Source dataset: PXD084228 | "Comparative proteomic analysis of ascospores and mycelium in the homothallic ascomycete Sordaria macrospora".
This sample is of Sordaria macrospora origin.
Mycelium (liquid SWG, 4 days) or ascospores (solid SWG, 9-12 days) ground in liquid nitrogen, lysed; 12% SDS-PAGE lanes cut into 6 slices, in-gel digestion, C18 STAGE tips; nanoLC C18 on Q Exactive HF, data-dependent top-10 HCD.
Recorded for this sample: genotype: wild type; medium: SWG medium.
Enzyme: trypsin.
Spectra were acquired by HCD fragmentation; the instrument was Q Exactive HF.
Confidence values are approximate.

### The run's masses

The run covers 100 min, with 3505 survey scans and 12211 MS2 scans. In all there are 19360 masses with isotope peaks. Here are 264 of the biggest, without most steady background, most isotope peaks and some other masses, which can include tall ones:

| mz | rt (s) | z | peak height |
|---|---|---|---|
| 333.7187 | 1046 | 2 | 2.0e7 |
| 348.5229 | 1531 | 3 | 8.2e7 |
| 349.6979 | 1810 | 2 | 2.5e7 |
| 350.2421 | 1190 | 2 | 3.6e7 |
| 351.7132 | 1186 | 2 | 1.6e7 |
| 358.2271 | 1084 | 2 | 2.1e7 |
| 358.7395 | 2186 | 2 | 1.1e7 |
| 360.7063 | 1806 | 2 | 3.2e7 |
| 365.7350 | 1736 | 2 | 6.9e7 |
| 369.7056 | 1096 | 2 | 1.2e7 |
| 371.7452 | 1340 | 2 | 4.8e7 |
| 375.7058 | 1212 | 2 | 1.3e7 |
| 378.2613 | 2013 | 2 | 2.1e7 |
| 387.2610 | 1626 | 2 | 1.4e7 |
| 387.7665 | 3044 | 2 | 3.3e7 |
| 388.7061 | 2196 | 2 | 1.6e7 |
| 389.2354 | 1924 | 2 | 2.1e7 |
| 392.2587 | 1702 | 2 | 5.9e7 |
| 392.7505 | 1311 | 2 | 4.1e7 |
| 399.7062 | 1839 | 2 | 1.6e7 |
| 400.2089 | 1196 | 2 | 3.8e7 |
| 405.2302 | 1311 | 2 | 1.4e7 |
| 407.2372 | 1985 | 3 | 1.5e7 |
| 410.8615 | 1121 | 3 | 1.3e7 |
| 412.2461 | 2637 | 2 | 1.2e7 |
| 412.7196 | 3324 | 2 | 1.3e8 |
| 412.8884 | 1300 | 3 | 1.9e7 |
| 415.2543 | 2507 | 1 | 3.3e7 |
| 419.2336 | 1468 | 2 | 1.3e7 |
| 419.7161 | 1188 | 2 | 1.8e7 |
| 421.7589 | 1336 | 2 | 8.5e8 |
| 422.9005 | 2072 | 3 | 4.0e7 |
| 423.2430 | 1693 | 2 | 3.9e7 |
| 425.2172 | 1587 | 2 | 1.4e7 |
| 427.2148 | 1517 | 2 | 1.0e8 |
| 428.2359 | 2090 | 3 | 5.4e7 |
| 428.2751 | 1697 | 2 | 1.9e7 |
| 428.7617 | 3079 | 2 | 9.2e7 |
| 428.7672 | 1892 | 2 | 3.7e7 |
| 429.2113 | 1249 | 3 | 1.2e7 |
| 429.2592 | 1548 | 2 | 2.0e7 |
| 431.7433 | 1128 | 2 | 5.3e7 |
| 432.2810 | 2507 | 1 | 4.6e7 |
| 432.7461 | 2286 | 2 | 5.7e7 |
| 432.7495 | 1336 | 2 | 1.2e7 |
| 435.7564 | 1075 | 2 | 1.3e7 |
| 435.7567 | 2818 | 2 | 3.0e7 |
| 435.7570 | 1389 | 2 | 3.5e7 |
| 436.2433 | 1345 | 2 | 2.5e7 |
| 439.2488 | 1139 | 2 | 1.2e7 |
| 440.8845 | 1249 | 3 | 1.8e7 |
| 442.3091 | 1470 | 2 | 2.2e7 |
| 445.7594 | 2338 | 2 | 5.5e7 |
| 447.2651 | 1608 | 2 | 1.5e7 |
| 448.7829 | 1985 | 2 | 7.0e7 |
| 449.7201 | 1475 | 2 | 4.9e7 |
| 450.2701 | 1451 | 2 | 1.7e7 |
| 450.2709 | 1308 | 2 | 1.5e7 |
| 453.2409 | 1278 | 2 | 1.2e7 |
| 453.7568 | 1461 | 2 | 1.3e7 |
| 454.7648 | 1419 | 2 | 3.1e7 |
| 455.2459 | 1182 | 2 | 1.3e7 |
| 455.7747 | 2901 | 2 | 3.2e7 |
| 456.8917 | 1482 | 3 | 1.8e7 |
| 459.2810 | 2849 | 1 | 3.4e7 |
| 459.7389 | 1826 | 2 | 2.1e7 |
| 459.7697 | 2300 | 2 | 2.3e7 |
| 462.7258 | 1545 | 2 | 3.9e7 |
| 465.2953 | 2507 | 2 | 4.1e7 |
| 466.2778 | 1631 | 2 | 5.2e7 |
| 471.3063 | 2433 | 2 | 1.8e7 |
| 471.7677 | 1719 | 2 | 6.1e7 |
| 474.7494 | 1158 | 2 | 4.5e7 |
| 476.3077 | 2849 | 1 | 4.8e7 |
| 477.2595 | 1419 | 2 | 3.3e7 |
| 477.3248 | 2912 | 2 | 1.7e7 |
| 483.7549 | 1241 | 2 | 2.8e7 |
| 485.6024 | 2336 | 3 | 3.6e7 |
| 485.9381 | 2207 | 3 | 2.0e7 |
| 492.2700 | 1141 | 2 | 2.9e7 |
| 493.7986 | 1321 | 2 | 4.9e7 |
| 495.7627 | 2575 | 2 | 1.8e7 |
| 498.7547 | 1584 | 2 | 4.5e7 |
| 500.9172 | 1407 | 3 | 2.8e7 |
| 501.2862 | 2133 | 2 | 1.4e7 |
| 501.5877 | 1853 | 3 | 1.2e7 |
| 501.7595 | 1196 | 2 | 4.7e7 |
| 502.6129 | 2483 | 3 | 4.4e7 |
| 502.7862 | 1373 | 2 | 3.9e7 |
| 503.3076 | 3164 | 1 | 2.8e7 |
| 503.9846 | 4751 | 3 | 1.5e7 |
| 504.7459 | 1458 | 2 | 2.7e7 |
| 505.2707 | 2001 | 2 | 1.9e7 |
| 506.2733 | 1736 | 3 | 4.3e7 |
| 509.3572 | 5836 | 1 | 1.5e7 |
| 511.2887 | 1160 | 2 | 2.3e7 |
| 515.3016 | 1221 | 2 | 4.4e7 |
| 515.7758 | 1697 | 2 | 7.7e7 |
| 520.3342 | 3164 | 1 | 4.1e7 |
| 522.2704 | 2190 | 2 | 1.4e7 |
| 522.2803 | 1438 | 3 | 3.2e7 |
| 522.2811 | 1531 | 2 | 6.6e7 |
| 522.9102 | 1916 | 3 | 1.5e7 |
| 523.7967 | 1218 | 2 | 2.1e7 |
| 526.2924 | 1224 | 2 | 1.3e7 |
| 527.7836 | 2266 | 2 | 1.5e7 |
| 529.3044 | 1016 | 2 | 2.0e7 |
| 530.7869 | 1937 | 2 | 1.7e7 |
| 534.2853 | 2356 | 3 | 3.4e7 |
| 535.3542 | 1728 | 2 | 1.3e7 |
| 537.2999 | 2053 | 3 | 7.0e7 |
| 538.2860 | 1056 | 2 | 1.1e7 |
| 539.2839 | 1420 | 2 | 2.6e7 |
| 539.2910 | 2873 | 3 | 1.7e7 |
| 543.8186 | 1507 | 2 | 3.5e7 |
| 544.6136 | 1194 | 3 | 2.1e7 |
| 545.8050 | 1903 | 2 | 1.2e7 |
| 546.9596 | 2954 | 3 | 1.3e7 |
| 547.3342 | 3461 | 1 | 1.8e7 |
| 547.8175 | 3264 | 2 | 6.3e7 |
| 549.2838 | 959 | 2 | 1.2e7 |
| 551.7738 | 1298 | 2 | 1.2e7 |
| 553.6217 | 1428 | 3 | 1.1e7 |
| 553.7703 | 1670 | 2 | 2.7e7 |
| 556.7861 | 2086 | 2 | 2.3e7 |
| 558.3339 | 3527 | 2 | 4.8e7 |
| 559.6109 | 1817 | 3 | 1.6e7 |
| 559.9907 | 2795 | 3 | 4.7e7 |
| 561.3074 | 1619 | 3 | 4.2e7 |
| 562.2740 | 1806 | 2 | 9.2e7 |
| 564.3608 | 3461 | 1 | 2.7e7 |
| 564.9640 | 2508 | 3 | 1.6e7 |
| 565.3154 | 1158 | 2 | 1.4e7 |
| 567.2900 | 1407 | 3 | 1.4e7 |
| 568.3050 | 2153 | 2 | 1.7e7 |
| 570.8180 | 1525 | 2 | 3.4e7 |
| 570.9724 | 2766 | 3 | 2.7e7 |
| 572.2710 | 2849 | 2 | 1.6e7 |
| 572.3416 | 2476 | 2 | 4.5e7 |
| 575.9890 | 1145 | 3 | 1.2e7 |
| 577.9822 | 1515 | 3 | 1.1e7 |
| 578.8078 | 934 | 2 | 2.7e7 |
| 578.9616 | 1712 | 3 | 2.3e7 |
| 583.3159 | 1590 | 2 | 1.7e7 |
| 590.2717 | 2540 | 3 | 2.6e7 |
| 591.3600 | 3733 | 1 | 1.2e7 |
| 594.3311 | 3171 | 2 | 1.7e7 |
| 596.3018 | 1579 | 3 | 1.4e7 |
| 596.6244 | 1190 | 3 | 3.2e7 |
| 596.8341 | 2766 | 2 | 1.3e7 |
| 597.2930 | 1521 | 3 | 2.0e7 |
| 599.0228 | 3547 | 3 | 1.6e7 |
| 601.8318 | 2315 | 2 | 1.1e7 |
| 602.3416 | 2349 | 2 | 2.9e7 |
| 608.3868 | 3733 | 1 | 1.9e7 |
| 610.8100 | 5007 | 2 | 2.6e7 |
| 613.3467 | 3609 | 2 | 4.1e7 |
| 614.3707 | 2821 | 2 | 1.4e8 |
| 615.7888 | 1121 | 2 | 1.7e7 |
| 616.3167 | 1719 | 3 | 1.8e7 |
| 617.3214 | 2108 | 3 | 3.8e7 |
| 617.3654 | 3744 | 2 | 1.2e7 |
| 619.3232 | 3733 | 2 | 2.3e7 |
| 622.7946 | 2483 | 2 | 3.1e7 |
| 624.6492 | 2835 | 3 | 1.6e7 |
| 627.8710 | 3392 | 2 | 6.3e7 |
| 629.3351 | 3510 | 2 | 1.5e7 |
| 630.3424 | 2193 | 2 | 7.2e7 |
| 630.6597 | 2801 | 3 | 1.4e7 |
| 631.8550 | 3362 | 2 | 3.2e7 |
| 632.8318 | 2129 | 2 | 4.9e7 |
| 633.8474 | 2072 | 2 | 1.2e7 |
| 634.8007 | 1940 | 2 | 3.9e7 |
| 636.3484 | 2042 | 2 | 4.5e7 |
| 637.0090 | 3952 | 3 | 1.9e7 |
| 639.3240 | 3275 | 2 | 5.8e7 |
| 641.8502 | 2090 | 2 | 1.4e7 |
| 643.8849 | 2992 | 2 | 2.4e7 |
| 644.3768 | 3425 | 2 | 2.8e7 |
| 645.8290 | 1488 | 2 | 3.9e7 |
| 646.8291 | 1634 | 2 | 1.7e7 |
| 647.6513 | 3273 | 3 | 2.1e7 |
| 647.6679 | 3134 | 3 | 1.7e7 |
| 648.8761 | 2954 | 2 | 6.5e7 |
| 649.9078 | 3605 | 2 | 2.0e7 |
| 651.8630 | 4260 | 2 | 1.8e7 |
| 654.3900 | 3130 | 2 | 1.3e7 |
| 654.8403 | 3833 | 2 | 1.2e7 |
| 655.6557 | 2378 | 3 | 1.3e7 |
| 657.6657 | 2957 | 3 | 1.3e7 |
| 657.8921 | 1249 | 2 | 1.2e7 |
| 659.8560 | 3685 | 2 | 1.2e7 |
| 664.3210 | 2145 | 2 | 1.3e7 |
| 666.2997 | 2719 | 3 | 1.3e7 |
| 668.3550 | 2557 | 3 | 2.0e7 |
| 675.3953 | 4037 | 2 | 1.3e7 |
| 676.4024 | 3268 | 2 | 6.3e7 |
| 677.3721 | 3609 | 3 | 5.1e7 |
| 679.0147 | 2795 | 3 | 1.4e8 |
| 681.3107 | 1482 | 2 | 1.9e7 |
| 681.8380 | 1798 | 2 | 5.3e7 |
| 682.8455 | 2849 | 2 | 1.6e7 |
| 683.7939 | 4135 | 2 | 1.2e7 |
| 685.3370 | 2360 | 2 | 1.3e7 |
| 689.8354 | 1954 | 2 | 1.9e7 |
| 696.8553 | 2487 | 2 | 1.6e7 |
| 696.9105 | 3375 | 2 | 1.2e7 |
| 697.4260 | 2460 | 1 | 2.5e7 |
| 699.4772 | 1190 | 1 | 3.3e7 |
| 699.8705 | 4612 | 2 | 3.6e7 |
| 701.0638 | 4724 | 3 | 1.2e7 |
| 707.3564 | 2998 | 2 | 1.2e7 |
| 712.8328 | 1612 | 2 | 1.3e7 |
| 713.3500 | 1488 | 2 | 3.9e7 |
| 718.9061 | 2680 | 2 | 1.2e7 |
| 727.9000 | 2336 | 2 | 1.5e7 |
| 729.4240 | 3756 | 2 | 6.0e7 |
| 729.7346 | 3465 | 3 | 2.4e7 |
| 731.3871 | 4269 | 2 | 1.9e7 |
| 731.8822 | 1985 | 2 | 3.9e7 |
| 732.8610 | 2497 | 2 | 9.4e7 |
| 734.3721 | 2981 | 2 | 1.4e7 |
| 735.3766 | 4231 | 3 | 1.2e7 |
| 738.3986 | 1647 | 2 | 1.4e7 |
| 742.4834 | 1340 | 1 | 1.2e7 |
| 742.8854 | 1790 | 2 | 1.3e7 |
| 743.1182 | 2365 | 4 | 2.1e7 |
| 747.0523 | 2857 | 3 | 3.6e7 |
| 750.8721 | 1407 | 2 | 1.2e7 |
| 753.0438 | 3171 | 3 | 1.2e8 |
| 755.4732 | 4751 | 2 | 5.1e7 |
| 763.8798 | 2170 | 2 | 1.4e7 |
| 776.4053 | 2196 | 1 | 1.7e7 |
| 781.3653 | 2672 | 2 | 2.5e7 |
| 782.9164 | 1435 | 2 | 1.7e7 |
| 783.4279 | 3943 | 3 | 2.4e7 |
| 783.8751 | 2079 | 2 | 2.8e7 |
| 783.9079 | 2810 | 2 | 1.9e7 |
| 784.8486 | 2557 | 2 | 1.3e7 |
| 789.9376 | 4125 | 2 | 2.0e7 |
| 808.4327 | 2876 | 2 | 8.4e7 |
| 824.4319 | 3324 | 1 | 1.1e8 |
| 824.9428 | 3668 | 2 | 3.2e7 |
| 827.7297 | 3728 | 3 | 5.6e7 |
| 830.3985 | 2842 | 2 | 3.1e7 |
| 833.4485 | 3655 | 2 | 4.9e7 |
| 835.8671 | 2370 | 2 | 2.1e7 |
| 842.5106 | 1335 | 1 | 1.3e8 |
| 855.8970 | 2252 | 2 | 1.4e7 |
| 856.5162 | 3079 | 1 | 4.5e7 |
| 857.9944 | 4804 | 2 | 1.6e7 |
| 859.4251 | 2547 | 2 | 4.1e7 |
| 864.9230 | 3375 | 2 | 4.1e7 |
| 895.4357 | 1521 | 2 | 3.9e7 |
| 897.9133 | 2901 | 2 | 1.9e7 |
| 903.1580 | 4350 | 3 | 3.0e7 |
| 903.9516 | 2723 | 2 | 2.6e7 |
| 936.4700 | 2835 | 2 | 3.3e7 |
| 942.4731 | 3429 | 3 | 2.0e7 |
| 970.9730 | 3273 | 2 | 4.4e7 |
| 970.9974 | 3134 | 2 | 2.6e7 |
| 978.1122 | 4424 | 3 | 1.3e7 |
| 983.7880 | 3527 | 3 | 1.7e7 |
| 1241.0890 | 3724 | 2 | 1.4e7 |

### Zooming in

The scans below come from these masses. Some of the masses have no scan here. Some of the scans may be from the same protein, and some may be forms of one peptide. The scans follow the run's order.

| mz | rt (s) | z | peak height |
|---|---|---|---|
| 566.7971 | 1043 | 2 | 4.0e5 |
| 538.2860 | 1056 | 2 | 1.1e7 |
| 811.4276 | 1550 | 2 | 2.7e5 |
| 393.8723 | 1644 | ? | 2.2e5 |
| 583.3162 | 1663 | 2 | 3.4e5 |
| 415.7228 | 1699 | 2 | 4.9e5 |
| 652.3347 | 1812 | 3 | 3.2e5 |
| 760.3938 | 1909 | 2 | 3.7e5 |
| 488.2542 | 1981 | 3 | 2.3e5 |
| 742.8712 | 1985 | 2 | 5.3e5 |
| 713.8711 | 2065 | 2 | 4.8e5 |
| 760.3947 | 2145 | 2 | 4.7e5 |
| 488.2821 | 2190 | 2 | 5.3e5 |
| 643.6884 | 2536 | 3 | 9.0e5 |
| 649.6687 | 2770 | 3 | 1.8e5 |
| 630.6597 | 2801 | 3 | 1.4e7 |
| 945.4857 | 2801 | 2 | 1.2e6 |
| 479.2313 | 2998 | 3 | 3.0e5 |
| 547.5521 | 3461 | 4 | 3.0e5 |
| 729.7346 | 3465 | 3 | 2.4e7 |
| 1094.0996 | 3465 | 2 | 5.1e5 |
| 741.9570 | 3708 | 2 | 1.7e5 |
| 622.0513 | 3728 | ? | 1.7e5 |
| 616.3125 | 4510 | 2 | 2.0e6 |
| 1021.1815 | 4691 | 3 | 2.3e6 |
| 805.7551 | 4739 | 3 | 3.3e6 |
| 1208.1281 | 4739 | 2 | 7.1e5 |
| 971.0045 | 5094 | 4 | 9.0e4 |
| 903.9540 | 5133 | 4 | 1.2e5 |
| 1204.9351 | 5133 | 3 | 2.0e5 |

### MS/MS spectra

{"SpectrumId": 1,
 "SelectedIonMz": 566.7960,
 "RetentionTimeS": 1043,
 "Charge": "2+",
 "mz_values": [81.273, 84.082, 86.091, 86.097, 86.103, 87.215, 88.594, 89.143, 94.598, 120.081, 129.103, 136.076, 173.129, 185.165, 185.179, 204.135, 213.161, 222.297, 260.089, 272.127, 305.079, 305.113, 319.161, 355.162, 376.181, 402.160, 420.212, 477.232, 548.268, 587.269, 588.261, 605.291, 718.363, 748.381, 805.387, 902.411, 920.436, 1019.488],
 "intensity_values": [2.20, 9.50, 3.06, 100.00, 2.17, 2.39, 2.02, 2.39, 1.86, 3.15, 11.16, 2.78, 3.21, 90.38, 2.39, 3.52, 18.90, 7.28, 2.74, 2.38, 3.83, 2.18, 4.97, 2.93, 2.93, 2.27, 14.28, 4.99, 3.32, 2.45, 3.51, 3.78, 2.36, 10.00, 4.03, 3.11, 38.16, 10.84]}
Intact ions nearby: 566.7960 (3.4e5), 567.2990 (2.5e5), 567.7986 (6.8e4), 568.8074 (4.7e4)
Sequences that fit:
* IVDSLQTGD[Carbamidomethyl]K (prob. 0.65)
* IVD[Carbamidomethyl]SLQTGDK (prob. 0.05)
Interpreted peaks (first sequence): 84.082 = Imm-K-NH3, 86.097 = Imm-L/I, 129.103 = y1-H2O, 185.165 = a2, 213.161 = b2, 319.161 = y2, 376.181 = y3, 477.232 = y4, 587.269 = y5-H2O, 588.261 = y5-NH3, 605.291 = y5, 718.363 = y6, 902.411 = y8-H2O, 920.436 = y8, 1019.488 = y9

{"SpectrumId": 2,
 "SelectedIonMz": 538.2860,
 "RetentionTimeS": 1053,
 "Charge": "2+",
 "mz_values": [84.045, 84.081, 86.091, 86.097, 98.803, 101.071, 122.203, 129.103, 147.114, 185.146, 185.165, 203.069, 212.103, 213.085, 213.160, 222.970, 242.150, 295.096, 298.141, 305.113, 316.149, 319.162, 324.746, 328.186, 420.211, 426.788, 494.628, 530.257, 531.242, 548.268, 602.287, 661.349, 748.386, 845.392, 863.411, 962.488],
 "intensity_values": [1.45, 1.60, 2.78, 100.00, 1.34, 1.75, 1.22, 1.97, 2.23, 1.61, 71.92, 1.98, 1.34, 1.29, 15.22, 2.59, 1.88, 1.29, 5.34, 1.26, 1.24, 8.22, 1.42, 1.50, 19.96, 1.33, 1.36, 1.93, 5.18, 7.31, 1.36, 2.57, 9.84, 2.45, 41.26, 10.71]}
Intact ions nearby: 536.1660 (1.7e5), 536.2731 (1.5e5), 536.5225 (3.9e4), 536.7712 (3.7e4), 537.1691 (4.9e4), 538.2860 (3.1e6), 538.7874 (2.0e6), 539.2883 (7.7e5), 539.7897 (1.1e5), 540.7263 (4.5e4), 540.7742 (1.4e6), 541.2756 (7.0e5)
Sequences that fit:
* IVDSLQTGDK (prob. 0.99)
Interpreted peaks: 84.045 = Imm-Q-NH3, 84.081 = Imm-K-NH3, 86.097 = Imm-L/I, 101.071 = Imm-Q, 129.103 = y1-H2O, 147.114 = y1, 185.165 = a2, 213.160 = b2, 242.150 = int LQ, 298.141 = int DSL-H2O, 316.149 = int DSL, 319.162 = y3, 328.186 = b3, 420.211 = y4, 530.257 = y5-H2O, 531.242 = y5-NH3, 548.268 = y5, 661.349 = y6, 748.386 = y7, 845.392 = y8-H2O, 863.411 = y8, 962.488 = y9

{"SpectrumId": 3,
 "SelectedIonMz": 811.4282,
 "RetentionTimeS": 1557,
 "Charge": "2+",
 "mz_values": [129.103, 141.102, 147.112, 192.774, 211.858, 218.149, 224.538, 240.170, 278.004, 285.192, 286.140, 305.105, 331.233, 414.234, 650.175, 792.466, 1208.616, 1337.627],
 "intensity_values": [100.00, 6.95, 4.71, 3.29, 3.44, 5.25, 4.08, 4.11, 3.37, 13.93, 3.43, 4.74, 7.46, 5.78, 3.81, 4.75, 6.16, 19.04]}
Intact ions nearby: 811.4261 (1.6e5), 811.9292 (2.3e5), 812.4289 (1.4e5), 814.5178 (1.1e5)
Sequences that fit:
* KVGETVNVEVDMTAK picked at isotope +2 (prob. 0.90)
Interpreted peaks: 129.103 = y1-H2O, 147.112 = y1, 218.149 = y2, 285.192 = b3, 414.234 = b4

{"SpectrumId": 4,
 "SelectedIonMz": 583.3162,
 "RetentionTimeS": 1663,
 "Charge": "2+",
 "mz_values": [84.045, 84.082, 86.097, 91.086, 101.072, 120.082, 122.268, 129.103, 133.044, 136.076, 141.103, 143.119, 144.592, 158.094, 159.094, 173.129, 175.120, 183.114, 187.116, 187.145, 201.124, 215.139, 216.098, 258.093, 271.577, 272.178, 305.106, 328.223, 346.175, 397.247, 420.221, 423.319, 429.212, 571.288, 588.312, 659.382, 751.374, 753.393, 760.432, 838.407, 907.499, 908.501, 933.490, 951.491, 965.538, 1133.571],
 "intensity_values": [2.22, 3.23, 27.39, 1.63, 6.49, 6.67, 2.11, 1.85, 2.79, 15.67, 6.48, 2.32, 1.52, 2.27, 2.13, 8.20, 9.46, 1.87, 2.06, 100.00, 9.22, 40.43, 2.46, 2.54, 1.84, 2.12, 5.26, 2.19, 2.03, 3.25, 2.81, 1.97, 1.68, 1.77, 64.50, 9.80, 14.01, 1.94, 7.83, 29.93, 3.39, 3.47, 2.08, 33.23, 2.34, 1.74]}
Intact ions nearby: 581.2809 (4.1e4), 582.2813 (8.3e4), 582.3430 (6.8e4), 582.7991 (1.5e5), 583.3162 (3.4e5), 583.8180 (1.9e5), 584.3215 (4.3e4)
Sequences that fit:
* TILSYPASTGR (prob. 0.99)
Interpreted peaks: 86.097 = Imm-L/I, 136.076 = Imm-Y, 158.094 = y1-NH3, 173.129 = int LS-CO, 175.120 = y1, 183.114 = int LS-H2O, 187.145 = a2, 201.124 = int LS, 215.139 = b2, 328.223 = b3, 397.247 = b4-H2O, 420.221 = y4, 571.288 = y6-NH3, 588.312 = y6, 751.374 = y7, 838.407 = y8, 951.491 = y9

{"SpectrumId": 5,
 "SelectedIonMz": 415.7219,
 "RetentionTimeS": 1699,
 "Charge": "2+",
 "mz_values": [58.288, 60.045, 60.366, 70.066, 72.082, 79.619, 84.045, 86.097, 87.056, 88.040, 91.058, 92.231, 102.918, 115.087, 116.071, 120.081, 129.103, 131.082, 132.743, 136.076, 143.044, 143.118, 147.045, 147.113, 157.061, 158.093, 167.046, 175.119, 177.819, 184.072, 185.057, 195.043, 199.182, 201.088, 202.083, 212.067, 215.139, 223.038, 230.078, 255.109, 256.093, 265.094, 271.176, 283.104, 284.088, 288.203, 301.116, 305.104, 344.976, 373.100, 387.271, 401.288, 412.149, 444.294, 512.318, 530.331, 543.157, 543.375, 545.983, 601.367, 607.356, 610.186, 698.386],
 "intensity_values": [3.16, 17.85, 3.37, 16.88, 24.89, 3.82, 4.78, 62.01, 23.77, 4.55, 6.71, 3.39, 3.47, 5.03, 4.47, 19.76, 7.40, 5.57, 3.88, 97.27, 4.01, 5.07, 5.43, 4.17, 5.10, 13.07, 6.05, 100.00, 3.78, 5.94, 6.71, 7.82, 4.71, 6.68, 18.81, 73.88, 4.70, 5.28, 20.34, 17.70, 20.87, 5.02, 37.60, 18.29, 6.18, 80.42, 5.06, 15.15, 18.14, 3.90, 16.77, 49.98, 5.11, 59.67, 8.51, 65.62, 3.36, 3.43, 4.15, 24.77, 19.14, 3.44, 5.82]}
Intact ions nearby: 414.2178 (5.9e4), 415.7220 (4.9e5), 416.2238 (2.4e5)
Sequences that fit:
* [Formyl]-NSAEILR (prob. 0.85)
Interpreted peaks: 60.045 = Imm-S, 84.045 = Imm-E-H2O, 86.097 = Imm-L/I, 87.056 = Imm-N, 143.044 = b1, 158.093 = y1-NH3, 175.119 = y1, 201.088 = int AE, 202.083 = a2, 212.067 = b2-H2O, 230.078 = b2, 271.176 = y2-NH3, 283.104 = b3-H2O, 284.088 = b3-NH3, 288.203 = y2, 301.116 = b3, 401.288 = y3, 412.149 = b4-H2O, 512.318 = y4-H2O, 530.331 = y4, 601.367 = y5

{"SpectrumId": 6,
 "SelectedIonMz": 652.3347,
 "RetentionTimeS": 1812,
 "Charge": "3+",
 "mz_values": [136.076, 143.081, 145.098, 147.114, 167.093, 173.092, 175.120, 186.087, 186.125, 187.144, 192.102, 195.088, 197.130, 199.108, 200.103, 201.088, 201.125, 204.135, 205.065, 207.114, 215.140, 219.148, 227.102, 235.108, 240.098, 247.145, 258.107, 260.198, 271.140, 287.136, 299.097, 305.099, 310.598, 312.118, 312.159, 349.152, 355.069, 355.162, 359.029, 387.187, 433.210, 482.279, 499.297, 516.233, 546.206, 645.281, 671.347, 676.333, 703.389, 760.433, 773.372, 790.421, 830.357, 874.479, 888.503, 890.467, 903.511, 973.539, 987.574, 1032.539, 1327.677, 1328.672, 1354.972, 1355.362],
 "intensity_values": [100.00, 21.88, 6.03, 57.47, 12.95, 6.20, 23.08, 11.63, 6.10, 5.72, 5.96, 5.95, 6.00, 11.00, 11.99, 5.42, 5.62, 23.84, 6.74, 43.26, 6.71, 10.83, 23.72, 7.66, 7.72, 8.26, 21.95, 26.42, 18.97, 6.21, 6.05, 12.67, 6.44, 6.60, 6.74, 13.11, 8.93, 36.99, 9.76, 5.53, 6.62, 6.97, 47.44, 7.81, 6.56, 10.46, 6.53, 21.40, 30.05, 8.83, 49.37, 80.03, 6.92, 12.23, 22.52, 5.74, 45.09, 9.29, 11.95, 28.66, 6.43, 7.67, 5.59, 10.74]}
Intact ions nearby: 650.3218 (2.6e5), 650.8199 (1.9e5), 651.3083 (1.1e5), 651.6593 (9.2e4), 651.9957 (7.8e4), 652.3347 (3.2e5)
Sequences that fit:
* M[Oxidation]GGHFVQGHVDTVAEIIK picked at isotope +1 (prob. 0.80)
Interpreted peaks: 147.114 = y1, 187.144 = y3²⁺, 205.065 = b2, 260.198 = y2, 546.206 = b5, 645.281 = b6, 830.357 = b8, 888.503 = y8, 987.574 = y9

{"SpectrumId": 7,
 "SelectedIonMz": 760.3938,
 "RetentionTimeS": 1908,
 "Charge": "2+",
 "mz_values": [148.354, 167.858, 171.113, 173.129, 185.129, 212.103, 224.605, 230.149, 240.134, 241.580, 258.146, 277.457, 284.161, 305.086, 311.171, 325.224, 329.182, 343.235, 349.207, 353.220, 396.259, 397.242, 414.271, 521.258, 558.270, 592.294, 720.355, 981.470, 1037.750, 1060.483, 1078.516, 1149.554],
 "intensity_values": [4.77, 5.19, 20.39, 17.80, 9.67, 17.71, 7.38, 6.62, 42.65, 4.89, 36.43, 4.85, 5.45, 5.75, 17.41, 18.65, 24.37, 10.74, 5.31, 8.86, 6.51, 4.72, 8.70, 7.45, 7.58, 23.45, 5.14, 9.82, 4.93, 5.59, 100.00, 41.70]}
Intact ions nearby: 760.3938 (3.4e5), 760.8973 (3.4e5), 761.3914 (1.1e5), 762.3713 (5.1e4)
Sequences that fit:
* LGSIAPNFQAD[Carbamidomethyl]TTK (prob. 0.90)
Interpreted peaks: 171.113 = b2, 185.129 = int IA, 212.103 = int PN, 230.149 = a3, 240.134 = b3-H2O, 258.146 = b3, 329.182 = int GSIA, 349.207 = y3, 353.220 = b4-H2O, 521.258 = y4, 558.270 = int PNFQA, 592.294 = y5, 720.355 = y6, 981.470 = y8, 1078.516 = y9, 1149.554 = y10

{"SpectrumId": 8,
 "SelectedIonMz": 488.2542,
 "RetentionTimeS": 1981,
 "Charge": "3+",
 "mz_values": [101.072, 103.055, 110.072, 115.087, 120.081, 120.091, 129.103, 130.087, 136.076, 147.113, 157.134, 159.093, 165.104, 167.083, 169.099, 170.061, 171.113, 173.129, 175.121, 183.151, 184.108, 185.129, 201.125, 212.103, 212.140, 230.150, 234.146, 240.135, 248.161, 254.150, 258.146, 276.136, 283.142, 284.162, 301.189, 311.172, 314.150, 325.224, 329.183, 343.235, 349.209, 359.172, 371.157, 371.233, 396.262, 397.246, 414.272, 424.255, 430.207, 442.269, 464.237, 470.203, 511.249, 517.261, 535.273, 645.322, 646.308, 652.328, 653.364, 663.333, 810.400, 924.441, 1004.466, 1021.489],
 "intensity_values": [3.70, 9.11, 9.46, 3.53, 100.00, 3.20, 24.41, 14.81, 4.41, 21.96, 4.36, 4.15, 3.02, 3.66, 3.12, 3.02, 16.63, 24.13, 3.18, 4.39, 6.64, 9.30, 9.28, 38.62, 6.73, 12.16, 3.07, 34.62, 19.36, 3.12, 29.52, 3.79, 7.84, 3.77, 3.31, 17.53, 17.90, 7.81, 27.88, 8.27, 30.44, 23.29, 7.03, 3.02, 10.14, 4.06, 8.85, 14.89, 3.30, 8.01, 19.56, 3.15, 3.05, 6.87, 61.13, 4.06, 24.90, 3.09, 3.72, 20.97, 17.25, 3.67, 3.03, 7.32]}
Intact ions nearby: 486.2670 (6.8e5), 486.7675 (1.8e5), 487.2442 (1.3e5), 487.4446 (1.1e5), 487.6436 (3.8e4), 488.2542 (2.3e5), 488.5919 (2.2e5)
Against scan 7, this peptide measures about 57.03 Da lighter. The peaks in common include scan 7's b2, b3 and y3. Moved by the same mass: scan 7's y4 to 464.237, y5 to 535.273, y6 to 663.333, y8 to 924.441, y9 to 1021.489.
Sequences that fit:
* LGSIAPNFQADTTK (prob. 0.90)
Interpreted peaks: 101.072 = Imm-Q, 120.081 = Imm-F, 129.103 = y1-H2O, 130.087 = y1-NH3, 147.113 = y1, 157.134 = int IA-CO, 169.099 = int AP, 171.113 = b2, 173.129 = int SI-CO, 184.108 = int PN-CO, 185.129 = int IA, 201.125 = int SI, 212.103 = int PN, 230.150 = a3, 240.135 = b3-H2O, 248.161 = y2, 258.146 = b3, 276.136 = int FQ, 283.142 = int APN, 329.183 = int GSIA, 343.235 = a4, 349.209 = y3, 359.172 = int PNF, 371.233 = b4, 414.272 = a5, 424.255 = b5-H2O, 430.207 = int APNF, 442.269 = b5, 464.237 = y4, 511.249 = y9²⁺, 517.261 = y5-H2O, 535.273 = y5, 645.322 = y6-H2O, 646.308 = y6-NH3, 653.364 = b7, 663.333 = y6, 810.400 = y7, 924.441 = y8, 1004.466 = y9-NH3, 1021.489 = y9

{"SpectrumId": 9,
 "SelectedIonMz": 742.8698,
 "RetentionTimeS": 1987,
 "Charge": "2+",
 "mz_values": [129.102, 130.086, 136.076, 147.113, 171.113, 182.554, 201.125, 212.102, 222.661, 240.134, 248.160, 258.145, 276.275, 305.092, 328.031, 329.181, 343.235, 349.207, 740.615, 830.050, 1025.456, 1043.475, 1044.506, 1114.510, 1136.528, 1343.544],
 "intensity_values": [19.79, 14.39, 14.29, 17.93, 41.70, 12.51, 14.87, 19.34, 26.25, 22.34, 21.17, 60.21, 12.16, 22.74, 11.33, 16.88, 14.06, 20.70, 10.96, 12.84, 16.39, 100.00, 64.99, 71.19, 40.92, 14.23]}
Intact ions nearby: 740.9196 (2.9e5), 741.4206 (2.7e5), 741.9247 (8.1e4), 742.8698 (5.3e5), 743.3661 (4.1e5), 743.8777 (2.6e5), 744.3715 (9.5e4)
Against scan 8, this peptide measures about 21.98 Da heavier. The peaks in common include that scan's b2, b3, y1, y2 and y3. Shifted by that mass: scan 8's y9 to 1043.475.
Sequences that fit:
* LGSIAPNFQADTTK and a sodium ion in place of a proton (+21.982 Da), position not fixed by the fragments (prob. 0.90)
Interpreted peaks: 129.102 = y1-H2O, 130.086 = y1-NH3, 147.113 = y1, 171.113 = b2, 201.125 = int SI, 212.102 = int PN, 240.134 = b3-H2O, 248.160 = y2, 258.145 = b3, 329.181 = int GSIA, 349.207 = y3, 1025.456 = y9-H2O, 1043.475 = y9, 1114.510 = y10, 1136.528 = b11

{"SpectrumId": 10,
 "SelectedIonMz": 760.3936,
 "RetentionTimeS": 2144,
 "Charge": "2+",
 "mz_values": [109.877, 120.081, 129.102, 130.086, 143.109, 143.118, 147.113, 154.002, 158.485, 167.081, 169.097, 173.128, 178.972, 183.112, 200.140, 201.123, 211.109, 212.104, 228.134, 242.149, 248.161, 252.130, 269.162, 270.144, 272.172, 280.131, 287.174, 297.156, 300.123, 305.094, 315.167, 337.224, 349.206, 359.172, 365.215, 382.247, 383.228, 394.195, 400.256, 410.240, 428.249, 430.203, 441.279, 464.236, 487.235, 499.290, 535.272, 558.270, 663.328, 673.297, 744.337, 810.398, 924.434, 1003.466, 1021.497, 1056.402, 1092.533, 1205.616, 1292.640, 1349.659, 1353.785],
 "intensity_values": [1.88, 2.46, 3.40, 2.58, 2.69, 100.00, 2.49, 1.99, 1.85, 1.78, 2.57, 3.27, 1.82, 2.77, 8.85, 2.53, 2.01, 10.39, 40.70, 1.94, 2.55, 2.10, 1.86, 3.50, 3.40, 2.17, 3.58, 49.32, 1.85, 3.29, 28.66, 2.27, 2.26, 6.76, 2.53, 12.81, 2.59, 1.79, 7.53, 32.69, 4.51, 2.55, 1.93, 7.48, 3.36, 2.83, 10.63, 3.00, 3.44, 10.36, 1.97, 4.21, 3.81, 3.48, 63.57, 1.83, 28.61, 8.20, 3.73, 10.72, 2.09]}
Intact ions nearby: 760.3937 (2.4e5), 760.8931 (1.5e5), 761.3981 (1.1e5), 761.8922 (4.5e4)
Relative to scan 8, the neutral mass is about 57.03 Da heavier. The peaks in common include that scan's y2, y3, y4, y5, y6, y7, y8 and y9. Moved by the same mass: scan 8's b5 to 499.290.
Sequences that fit:
* [Carbamidomethyl]-LGSIAPNFQADTTK (prob. 0.85)
Interpreted peaks: 120.081 = Imm-F, 129.102 = y1-H2O, 130.086 = y1-NH3, 143.118 = a1, 147.113 = y1, 169.097 = int AP, 173.128 = int SI-CO, 183.112 = int SI-H2O, 200.140 = a2, 201.123 = int SI, 212.104 = int PN, 228.134 = b2, 248.161 = y2, 287.174 = a3, 297.156 = b3-H2O, 315.167 = b3, 349.206 = y3, 359.172 = int PNF, 400.256 = a4, 410.240 = b4-H2O, 428.249 = b4, 464.236 = y4, 499.290 = b5, 535.272 = y5, 558.270 = int PNFQA, 663.328 = y6, 673.297 = int PNFQAD, 810.398 = y7, 924.434 = y8, 1021.497 = y9, 1092.533 = y10, 1205.616 = y11, 1292.640 = y12, 1349.659 = y13

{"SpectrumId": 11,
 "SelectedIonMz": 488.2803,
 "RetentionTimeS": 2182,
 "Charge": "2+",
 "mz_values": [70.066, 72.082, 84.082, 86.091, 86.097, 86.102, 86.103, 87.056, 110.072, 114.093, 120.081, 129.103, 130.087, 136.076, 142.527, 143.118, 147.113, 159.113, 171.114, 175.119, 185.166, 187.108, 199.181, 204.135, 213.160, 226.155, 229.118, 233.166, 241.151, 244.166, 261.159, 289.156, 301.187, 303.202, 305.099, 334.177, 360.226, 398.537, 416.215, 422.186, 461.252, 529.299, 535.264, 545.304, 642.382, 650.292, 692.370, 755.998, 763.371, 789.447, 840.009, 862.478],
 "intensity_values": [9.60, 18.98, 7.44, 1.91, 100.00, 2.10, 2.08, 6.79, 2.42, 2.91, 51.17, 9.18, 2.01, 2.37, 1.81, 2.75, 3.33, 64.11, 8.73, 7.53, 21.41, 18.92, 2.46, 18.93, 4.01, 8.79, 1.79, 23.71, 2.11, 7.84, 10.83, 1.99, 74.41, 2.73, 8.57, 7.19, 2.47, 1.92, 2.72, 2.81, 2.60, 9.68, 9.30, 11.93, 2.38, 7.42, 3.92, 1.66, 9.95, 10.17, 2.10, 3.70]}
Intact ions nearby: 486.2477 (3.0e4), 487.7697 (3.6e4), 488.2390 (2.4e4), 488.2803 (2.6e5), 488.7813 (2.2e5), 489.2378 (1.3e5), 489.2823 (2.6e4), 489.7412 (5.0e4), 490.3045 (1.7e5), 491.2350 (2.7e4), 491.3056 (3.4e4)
Sequences that fit:
* SVFIID[Carbamidomethyl]PK (prob. 0.75)
Interpreted peaks: 70.066 = Imm-P, 72.082 = Imm-V, 84.082 = Imm-K-NH3, 86.097 = Imm-L/I, 120.081 = Imm-F, 129.103 = y1-H2O, 130.087 = y1-NH3, 147.113 = y1, 159.113 = a2, 187.108 = b2, 226.155 = y2-H2O, 233.166 = int FI-CO, 244.166 = y2, 261.159 = int FI, 334.177 = b3, 360.226 = int VFI, 416.215 = y3, 529.299 = y4, 642.382 = y5, 789.447 = y6

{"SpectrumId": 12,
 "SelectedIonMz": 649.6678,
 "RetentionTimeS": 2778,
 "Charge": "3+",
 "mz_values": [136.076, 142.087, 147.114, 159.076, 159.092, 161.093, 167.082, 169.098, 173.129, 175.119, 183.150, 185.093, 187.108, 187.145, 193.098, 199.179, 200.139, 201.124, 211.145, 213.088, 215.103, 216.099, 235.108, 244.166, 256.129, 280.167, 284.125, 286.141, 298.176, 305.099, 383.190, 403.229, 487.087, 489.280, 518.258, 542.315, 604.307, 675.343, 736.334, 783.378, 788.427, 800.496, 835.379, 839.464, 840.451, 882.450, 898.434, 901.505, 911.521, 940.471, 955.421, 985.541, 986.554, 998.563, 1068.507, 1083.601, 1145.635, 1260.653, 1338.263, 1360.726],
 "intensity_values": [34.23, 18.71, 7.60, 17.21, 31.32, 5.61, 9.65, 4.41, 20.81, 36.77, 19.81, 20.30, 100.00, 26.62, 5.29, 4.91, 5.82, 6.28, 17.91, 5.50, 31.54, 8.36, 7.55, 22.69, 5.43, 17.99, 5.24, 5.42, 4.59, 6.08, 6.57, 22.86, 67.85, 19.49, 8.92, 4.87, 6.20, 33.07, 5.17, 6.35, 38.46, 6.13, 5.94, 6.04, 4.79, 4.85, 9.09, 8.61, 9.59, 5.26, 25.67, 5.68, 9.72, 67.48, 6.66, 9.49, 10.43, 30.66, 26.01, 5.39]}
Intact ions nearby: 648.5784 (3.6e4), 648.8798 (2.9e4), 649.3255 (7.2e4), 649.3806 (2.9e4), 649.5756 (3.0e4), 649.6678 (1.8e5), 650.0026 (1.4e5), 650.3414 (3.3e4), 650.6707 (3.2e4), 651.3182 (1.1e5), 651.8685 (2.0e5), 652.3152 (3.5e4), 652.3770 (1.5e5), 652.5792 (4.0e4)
Sequences that fit:
* DVTGSQVDFPIIADKE[Carbamidomethyl]R (prob. 0.55)
* DVTGSQVDFPIIADK[Carbamidomethyl]ER (prob. 0.15)
Interpreted peaks (first sequence): 175.119 = y1, 187.108 = a2, 215.103 = b2, 489.280 = y3, 604.307 = y4, 675.343 = y5, 788.427 = y6, 901.505 = y7, 998.563 = y8, 1145.635 = y9, 1260.653 = y10

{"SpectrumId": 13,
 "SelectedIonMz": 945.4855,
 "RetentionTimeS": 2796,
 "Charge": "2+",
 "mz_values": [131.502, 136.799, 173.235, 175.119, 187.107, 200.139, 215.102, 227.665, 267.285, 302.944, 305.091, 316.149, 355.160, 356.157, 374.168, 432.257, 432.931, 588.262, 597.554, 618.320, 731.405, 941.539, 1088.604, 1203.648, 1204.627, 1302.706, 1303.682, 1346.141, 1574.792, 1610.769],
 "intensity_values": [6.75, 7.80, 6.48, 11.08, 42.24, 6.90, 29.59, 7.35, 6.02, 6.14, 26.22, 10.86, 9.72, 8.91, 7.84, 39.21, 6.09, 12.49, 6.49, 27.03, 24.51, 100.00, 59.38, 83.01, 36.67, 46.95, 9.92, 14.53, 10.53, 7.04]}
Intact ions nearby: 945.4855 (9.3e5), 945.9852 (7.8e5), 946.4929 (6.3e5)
Sequences that fit:
* DVTGSQVDFPIIADKER (prob. 0.99)
Interpreted peaks: 175.119 = y1, 187.107 = a2, 215.102 = b2, 316.149 = b3, 355.160 = b4-H2O, 374.168 = int TGSQ, 432.257 = y3, 588.262 = b6, 618.320 = y5, 731.405 = y6, 941.539 = y8, 1088.604 = y9, 1203.648 = y10, 1302.706 = y11

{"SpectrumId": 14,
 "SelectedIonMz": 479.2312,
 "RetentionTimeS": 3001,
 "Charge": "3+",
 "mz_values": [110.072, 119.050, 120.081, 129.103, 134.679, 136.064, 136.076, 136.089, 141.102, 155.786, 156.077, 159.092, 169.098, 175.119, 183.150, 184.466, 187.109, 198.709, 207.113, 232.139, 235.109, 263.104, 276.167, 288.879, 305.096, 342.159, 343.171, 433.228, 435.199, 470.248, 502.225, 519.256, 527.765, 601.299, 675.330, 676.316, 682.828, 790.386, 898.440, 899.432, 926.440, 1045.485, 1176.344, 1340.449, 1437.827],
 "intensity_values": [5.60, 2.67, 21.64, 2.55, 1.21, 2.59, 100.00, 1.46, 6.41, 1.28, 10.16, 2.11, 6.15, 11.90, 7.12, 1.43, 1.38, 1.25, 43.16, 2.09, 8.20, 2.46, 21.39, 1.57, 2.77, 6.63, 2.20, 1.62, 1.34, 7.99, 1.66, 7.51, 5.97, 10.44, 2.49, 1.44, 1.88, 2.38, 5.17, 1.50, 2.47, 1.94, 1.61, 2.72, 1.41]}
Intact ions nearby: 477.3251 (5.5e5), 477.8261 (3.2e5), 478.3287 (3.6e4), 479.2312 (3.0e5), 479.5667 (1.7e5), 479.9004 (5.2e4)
Sequences that fit:
* AYFDVSLVNETR with a sodium ion in place of a proton (+21.982 Da) (unlocalised) (prob. 0.90)
Interpreted peaks: 120.081 = Imm-F, 136.076 = Imm-Y, 169.098 = int VS-H2O, 175.119 = y1, 187.109 = int VS, 207.113 = a2, 235.109 = b2, 263.104 = int FD, 276.167 = y2, 470.248 = y8²⁺, 527.765 = y9²⁺, 601.299 = y10²⁺, 682.828 = y11²⁺

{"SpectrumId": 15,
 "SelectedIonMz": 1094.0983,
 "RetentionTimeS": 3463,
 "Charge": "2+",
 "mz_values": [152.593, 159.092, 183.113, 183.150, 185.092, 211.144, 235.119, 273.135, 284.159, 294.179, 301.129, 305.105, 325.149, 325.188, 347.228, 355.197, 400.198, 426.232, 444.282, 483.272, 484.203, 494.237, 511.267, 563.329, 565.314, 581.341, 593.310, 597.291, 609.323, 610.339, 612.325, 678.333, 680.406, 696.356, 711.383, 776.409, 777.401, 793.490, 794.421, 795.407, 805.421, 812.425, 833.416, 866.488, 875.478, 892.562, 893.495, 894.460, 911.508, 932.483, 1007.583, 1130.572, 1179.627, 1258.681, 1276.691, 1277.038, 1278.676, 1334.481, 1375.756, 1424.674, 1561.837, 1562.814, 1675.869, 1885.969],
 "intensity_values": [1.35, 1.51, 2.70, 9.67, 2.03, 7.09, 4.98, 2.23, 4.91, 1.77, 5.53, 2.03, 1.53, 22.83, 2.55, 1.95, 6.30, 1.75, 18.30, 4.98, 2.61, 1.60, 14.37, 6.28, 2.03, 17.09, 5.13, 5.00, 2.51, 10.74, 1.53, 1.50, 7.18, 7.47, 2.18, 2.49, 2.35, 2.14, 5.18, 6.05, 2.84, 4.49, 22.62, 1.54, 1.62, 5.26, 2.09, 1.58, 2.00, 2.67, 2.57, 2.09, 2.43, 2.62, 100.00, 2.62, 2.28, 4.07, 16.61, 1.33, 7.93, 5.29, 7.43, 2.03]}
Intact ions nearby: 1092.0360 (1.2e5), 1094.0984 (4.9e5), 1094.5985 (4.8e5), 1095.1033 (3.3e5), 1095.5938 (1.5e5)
Sequences that fit:
* VTTPINWVPGDDVIVHPSIK (prob. 0.99)
Interpreted peaks: 159.092 = Imm-W, 183.113 = b2-H2O, 183.150 = int PI-CO, 185.092 = int PS, 211.144 = int PI, 235.119 = int HP, 273.135 = int NW-CO, 284.159 = b3-H2O, 301.129 = int NW, 325.188 = int PIN, 347.228 = y3, 400.198 = int NWV, 426.232 = int TPIN, 444.282 = y4, 484.203 = int PGDDV, 511.267 = int PINW, 563.329 = y5-H2O, 581.341 = y5, 597.291 = int PGDDVI, 609.323 = b6-NH3, 680.406 = y6, 793.490 = y7, 794.421 = b7-H2O, 795.407 = b7-NH3, 812.425 = b7, 892.562 = y8, 893.495 = b8-H2O, 894.460 = b8-NH3, 911.508 = b8, 1007.583 = y9, 1179.627 = y11, 1258.681 = y12-H2O, 1276.691 = y12, 1375.756 = y13, 1561.837 = y14, 1675.869 = y15

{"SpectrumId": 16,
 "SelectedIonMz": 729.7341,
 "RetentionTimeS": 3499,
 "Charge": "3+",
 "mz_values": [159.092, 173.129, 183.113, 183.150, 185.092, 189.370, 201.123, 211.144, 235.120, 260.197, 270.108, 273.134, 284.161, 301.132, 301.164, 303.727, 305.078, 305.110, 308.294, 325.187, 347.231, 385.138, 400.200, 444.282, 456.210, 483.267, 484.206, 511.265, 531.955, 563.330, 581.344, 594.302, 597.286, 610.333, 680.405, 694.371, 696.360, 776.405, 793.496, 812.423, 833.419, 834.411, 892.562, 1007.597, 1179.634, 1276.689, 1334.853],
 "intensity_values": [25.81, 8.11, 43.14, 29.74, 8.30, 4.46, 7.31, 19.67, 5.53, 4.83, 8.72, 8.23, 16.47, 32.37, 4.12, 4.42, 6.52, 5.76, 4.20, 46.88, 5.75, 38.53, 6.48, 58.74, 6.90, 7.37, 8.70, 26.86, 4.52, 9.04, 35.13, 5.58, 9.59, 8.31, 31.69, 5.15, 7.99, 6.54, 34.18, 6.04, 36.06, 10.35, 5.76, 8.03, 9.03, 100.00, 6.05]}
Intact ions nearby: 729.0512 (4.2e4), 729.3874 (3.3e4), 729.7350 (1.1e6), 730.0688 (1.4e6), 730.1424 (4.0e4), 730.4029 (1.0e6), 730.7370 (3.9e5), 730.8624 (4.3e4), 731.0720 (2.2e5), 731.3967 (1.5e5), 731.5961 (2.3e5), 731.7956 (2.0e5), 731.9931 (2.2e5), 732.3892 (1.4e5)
The same neutral mass as scan 15, at another charge. Shared peaks include scan 15's y4, y5, y6, y7, y8, y9, y11 and y12.
Sequences that fit:
* VTTPINWVPGDDVIVHPSIK (prob. 0.99)
Interpreted peaks: 159.092 = Imm-W, 173.129 = a2, 183.113 = b2-H2O, 183.150 = int PI-CO, 185.092 = int PS, 201.123 = b2, 211.144 = int PI, 235.120 = int HP, 260.197 = y2, 270.108 = int PGD, 273.134 = int NW-CO, 284.161 = b3-H2O, 301.132 = int NW, 325.187 = int PIN, 347.231 = y3, 385.138 = int PGDD, 400.200 = int NWV, 444.282 = y4, 484.206 = int PGDDV, 511.265 = int PINW, 563.330 = y5-H2O, 581.344 = y5, 597.286 = int PGDDVI, 610.333 = int PINWV, 680.405 = y6, 793.496 = y7, 812.423 = b7, 892.562 = y8, 1007.597 = y9, 1179.634 = y11, 1276.689 = y12

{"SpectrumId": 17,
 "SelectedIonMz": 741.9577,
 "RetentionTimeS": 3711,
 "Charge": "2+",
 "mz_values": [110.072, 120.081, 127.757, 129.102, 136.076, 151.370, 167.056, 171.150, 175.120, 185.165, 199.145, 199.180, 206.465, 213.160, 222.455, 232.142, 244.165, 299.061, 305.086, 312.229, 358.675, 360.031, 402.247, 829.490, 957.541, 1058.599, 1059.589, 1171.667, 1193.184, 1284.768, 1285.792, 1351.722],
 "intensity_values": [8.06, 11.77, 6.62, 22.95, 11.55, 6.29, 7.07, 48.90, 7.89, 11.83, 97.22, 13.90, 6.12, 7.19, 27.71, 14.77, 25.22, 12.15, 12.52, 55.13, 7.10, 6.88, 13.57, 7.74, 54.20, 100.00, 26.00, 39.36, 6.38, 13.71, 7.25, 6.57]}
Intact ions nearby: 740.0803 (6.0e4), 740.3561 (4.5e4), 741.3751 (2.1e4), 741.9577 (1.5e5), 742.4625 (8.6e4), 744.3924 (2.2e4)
Sequences that fit:
* VVIITGANSILGIGR (prob. 0.99)
Interpreted peaks: 171.150 = a2, 175.120 = y1, 185.165 = int VI-CO, 199.145 = b2, 213.160 = int VI, 232.142 = y2, 312.229 = b3, 402.247 = y4, 829.490 = y8, 1058.599 = y11, 1284.768 = y13

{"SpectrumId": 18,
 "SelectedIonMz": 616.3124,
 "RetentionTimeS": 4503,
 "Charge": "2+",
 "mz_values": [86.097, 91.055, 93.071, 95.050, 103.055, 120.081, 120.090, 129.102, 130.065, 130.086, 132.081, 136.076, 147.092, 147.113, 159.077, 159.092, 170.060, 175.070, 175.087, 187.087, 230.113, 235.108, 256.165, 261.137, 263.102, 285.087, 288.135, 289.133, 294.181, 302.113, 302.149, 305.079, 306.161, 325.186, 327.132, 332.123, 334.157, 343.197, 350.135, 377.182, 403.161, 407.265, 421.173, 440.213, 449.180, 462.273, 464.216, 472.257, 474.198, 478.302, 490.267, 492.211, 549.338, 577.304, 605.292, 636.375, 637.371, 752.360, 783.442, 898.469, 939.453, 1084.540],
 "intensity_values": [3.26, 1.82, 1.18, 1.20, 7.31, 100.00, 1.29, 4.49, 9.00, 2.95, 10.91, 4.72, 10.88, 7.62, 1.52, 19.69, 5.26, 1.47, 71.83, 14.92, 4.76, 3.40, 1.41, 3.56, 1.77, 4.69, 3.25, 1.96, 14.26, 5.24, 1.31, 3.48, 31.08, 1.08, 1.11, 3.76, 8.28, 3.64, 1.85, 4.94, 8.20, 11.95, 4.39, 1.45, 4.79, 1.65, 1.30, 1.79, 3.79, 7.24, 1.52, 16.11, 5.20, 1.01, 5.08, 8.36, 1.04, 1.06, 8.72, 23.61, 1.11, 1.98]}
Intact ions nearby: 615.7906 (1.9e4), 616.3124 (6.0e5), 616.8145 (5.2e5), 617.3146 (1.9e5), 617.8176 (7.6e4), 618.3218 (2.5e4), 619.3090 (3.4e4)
Sequences that fit:
* FWDFSAALFK (prob. 0.99)
Interpreted peaks: 86.097 = Imm-L/I, 120.081 = Imm-F, 129.102 = y1-H2O, 130.086 = y1-NH3, 147.113 = y1, 159.077 = int SA, 159.092 = Imm-W, 230.113 = int SAA, 235.108 = int FS, 256.165 = int AAL, 263.102 = int DF, 294.181 = y2, 302.113 = int WD, 306.161 = a2, 332.123 = int DFS-H2O, 334.157 = b2, 343.197 = int SAAL, 350.135 = int DFS, 377.182 = int FSAA, 407.265 = y3, 421.173 = int DFSA, 449.180 = b3, 478.302 = y4, 549.338 = y5, 636.375 = y6, 783.442 = y7, 898.469 = y8, 1084.540 = y9

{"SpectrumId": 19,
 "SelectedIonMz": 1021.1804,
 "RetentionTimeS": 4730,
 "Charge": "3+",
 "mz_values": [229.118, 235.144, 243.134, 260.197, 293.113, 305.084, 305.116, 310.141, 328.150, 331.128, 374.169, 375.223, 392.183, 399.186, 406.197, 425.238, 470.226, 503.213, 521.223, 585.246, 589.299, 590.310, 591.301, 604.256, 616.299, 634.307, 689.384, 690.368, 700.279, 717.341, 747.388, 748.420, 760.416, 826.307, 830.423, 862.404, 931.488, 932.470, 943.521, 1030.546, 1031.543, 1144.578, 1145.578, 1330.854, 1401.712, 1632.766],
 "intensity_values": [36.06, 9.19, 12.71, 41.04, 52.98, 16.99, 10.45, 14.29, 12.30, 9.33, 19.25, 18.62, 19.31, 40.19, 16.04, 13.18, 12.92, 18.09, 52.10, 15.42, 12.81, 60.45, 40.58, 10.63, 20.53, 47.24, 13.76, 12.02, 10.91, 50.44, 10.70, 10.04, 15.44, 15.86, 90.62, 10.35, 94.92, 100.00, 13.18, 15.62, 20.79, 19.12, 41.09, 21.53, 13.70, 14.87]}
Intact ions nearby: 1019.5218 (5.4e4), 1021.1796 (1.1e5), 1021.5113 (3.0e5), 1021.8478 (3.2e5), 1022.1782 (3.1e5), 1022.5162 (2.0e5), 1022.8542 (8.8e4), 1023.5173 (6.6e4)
Sequences that fit:
* EVYELLTIPTEAADDGSLNVGNAVTNDLK (prob. 0.99)
Interpreted peaks: 229.118 = b2, 243.134 = int EL, 260.197 = y2, 293.113 = int YE, 310.141 = int PTE-H2O, 328.150 = int PTE, 374.169 = b3-H2O, 375.223 = y3, 392.183 = b3, 399.186 = int PTEA, 406.197 = int YEL, 470.226 = int PTEAA, 503.213 = b4-H2O, 521.223 = b4, 585.246 = int PTEAAD, 590.310 = y5, 616.299 = b5-H2O, 634.307 = b5, 689.384 = y6, 747.388 = b6, 760.416 = y7, 830.423 = b7-H2O, 931.488 = y9, 943.521 = b8-H2O, 1030.546 = y10, 1144.578 = y11, 1401.712 = y14

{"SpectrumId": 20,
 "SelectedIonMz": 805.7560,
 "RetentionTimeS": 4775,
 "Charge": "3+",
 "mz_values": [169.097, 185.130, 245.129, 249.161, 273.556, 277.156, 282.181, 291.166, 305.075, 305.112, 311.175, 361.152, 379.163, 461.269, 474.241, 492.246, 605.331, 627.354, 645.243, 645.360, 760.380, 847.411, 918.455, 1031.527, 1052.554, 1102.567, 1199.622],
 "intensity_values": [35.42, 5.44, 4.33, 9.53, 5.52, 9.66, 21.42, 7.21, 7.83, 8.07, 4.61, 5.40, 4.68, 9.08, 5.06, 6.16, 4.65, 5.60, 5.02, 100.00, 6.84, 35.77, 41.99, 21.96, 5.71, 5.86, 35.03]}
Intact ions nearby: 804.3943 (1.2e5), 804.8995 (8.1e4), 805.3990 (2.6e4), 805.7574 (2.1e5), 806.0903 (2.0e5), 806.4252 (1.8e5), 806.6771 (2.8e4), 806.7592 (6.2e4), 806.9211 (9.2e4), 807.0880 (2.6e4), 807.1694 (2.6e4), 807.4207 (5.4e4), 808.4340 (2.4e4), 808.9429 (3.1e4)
Sequences that fit:
* IYNTLYTSLFPALASDPSGLGSK (prob. 0.99)
Interpreted peaks: 169.097 = int PA, 185.130 = int AL, 245.129 = int FP, 249.161 = a2, 277.156 = b2, 282.181 = int PAL, 291.166 = y3, 361.152 = int YNT-H2O, 379.163 = int YNT, 461.269 = y5, 474.241 = b4-H2O, 492.246 = b4, 605.331 = b5, 627.354 = y7-H2O, 645.360 = y7, 760.380 = y8, 847.411 = y9, 918.455 = y10, 1031.527 = y11, 1102.567 = y12, 1199.622 = y13

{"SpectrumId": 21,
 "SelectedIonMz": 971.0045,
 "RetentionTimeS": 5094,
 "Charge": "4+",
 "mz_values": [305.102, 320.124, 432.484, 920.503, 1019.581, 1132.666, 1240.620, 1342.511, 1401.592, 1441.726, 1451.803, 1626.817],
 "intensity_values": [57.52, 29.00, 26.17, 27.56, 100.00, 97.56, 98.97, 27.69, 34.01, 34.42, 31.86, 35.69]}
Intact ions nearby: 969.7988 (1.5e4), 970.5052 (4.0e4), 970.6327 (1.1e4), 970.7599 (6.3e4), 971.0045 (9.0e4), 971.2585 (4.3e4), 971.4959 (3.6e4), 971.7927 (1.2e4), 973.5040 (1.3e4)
Sequences that fit:
* LVSVHVSPTVIFDGVVAGDVSSSWTVEQWLDFFKK picked at isotope +2 (prob. 0.45)
* LVSVHVSPTVIFDGVVAGDVSSSWTVEQ[Deamidated]WLDFFKK picked at isotope +1 (prob. 0.15)
Interpreted peaks (first sequence): 320.124 = int FDG, 920.503 = b9, 1019.581 = b10, 1132.666 = b11, 1240.620 = y9, 1451.803 = b14, 1626.817 = y12

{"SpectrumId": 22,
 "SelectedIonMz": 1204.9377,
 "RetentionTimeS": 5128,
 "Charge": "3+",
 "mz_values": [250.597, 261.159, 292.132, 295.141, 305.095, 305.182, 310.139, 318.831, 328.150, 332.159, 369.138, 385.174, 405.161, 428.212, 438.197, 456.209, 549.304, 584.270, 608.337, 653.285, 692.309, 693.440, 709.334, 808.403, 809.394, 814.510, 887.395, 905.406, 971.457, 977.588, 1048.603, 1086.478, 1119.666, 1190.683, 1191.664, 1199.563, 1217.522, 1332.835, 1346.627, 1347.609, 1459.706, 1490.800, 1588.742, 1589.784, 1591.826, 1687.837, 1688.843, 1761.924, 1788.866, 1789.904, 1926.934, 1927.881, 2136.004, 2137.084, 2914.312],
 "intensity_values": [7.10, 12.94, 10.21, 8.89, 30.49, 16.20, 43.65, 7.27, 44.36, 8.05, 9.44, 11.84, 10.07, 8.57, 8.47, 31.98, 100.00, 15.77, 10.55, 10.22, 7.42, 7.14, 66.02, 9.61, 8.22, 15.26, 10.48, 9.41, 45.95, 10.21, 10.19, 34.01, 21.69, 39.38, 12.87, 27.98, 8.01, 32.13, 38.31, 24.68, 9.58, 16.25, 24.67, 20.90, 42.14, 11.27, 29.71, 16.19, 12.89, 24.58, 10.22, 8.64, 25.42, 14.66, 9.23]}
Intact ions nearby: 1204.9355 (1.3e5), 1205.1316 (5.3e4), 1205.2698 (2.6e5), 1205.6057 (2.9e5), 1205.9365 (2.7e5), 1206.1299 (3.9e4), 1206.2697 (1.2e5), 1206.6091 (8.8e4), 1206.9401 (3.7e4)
Sequences that fit:
* FIPTEGAGASSFPSQPLHTVEIFLDYVC[Carbamidomethyl]PFSAK (prob. 0.90)
Interpreted peaks: 261.159 = b2, 305.182 = y3, 310.139 = int PTE-H2O, 328.150 = int PTE, 332.159 = int SFP, 549.304 = y5, 692.309 = y6-NH3, 709.334 = y6, 808.403 = y7, 971.457 = y8, 1086.478 = y9, 1199.563 = y10, 1346.627 = y11, 1459.706 = y12, 1588.742 = y13, 1687.837 = b17, 1788.866 = y15, 2136.004 = b21-H2O

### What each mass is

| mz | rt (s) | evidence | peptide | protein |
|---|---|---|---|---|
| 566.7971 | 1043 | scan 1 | IVDSLQTGD[Carbamidomethyl]K (uncertain) | Thioredoxin domain-containing protein (A0A8S8ZLW2), if the peptide is right |
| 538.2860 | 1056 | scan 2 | IVDSLQTGDK | Thioredoxin domain-containing protein (A0A8S8ZLW2) |
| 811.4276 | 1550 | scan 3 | KVGETVNVEVDMTAK picked at isotope +2 | Riboflavin synthase (A0A8S8ZVS3) |
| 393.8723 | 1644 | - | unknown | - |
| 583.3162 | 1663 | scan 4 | TILSYPASTGR | Thioredoxin domain-containing protein (A0A8S8ZLW2) |
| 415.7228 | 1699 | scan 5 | [Formyl]-NSAEILR | Thioredoxin domain-containing protein (A0A8S8ZLW2) |
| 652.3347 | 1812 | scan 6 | M[Oxidation]GGHFVQGHVDTVAEIIK picked at isotope +1 (uncertain) | Riboflavin synthase (A0A8S8ZVS3), if the peptide is right |
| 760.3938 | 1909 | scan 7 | LGSIAPNFQAD[Carbamidomethyl]TTK | Thioredoxin domain-containing protein (A0A8S8ZLW2) |
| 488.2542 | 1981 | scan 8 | LGSIAPNFQADTTK | Thioredoxin domain-containing protein (A0A8S8ZLW2) |
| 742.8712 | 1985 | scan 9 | LGSIAPNFQADTTK + a sodium ion in place of a proton (+21.982 Da) (site open) | Thioredoxin domain-containing protein (A0A8S8ZLW2) |
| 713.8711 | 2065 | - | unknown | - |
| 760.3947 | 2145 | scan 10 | [Carbamidomethyl]-LGSIAPNFQADTTK | Thioredoxin domain-containing protein (A0A8S8ZLW2) |
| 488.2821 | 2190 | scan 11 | SVFIID[Carbamidomethyl]PK (uncertain) | Thioredoxin domain-containing protein (A0A8S8ZLW2), if the peptide is right |
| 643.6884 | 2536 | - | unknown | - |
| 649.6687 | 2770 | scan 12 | DVTGSQVDFPIIADKE[Carbamidomethyl]R (uncertain) | Thioredoxin domain-containing protein (A0A8S8ZLW2), if the peptide is right |
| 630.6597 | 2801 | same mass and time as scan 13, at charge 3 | DVTGSQVDFPIIADKER | Thioredoxin domain-containing protein (A0A8S8ZLW2) |
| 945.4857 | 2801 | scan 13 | DVTGSQVDFPIIADKER | Thioredoxin domain-containing protein (A0A8S8ZLW2) |
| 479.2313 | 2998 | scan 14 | AYFDVSLVNETR with a sodium ion in place of a proton (+21.982 Da) (unlocalised) | Thioredoxin-like fold domain-containing protein (A0A8S8ZGF2) |
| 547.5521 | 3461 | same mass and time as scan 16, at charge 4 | VTTPINWVPGDDVIVHPSIK | Thioredoxin domain-containing protein (A0A8S8ZLW2) |
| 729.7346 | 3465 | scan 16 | VTTPINWVPGDDVIVHPSIK | Thioredoxin domain-containing protein (A0A8S8ZLW2) |
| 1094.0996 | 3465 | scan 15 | VTTPINWVPGDDVIVHPSIK | Thioredoxin domain-containing protein (A0A8S8ZLW2) |
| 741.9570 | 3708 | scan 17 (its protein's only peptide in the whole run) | VVIITGANSILGIGR | Uncharacterized protein (A0A8S8ZIG9) (rests on one peptide) |
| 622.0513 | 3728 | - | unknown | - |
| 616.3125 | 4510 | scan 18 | FWDFSAALFK | Thioredoxin-like fold domain-containing protein (A0A8S8ZGF2) |
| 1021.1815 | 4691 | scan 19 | EVYELLTIPTEAADDGSLNVGNAVTNDLK | Thioredoxin-like fold domain-containing protein (A0A8S8ZGF2) |
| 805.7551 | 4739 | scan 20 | IYNTLYTSLFPALASDPSGLGSK | Thioredoxin-like fold domain-containing protein (A0A8S8ZGF2) |
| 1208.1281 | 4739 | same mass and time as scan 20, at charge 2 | IYNTLYTSLFPALASDPSGLGSK | Thioredoxin-like fold domain-containing protein (A0A8S8ZGF2) |
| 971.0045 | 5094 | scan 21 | LVSVHVSPTVIFDGVVAGDVSSSWTVEQWLDFFKK picked at isotope +2 (only a guess) | Thioredoxin-like fold domain-containing protein (A0A8S8ZGF2), if the peptide is right |
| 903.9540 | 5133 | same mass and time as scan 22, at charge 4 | FIPTEGAGASSFPSQPLHTVEIFLDYVC[Carbamidomethyl]PFSAK | Thioredoxin-like fold domain-containing protein (A0A8S8ZGF2) |
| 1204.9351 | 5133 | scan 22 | FIPTEGAGASSFPSQPLHTVEIFLDYVC[Carbamidomethyl]PFSAK | Thioredoxin-like fold domain-containing protein (A0A8S8ZGF2) |

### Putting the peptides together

- Scans 2, 4, 5, 7, 8, 9, 10, 13, 15 and 16: 6 peptides of Thioredoxin domain-containing protein (SMACR_07435, A0A8S8ZLW2). These scans cover residues 12-25, 93-109, 149-176 and 179-198 of its 225 residues. Scans 1, 11 and 12 may belong here too.
- Scans 14, 18, 19, 20 and 22: 5 peptides of Thioredoxin-like fold domain-containing protein (SMACR_05813, A0A8S8ZGF2). These scans cover residues 12-67, 101-110, 114-125 and 146-174 of its 219 residues. Scan 21 may belong here too.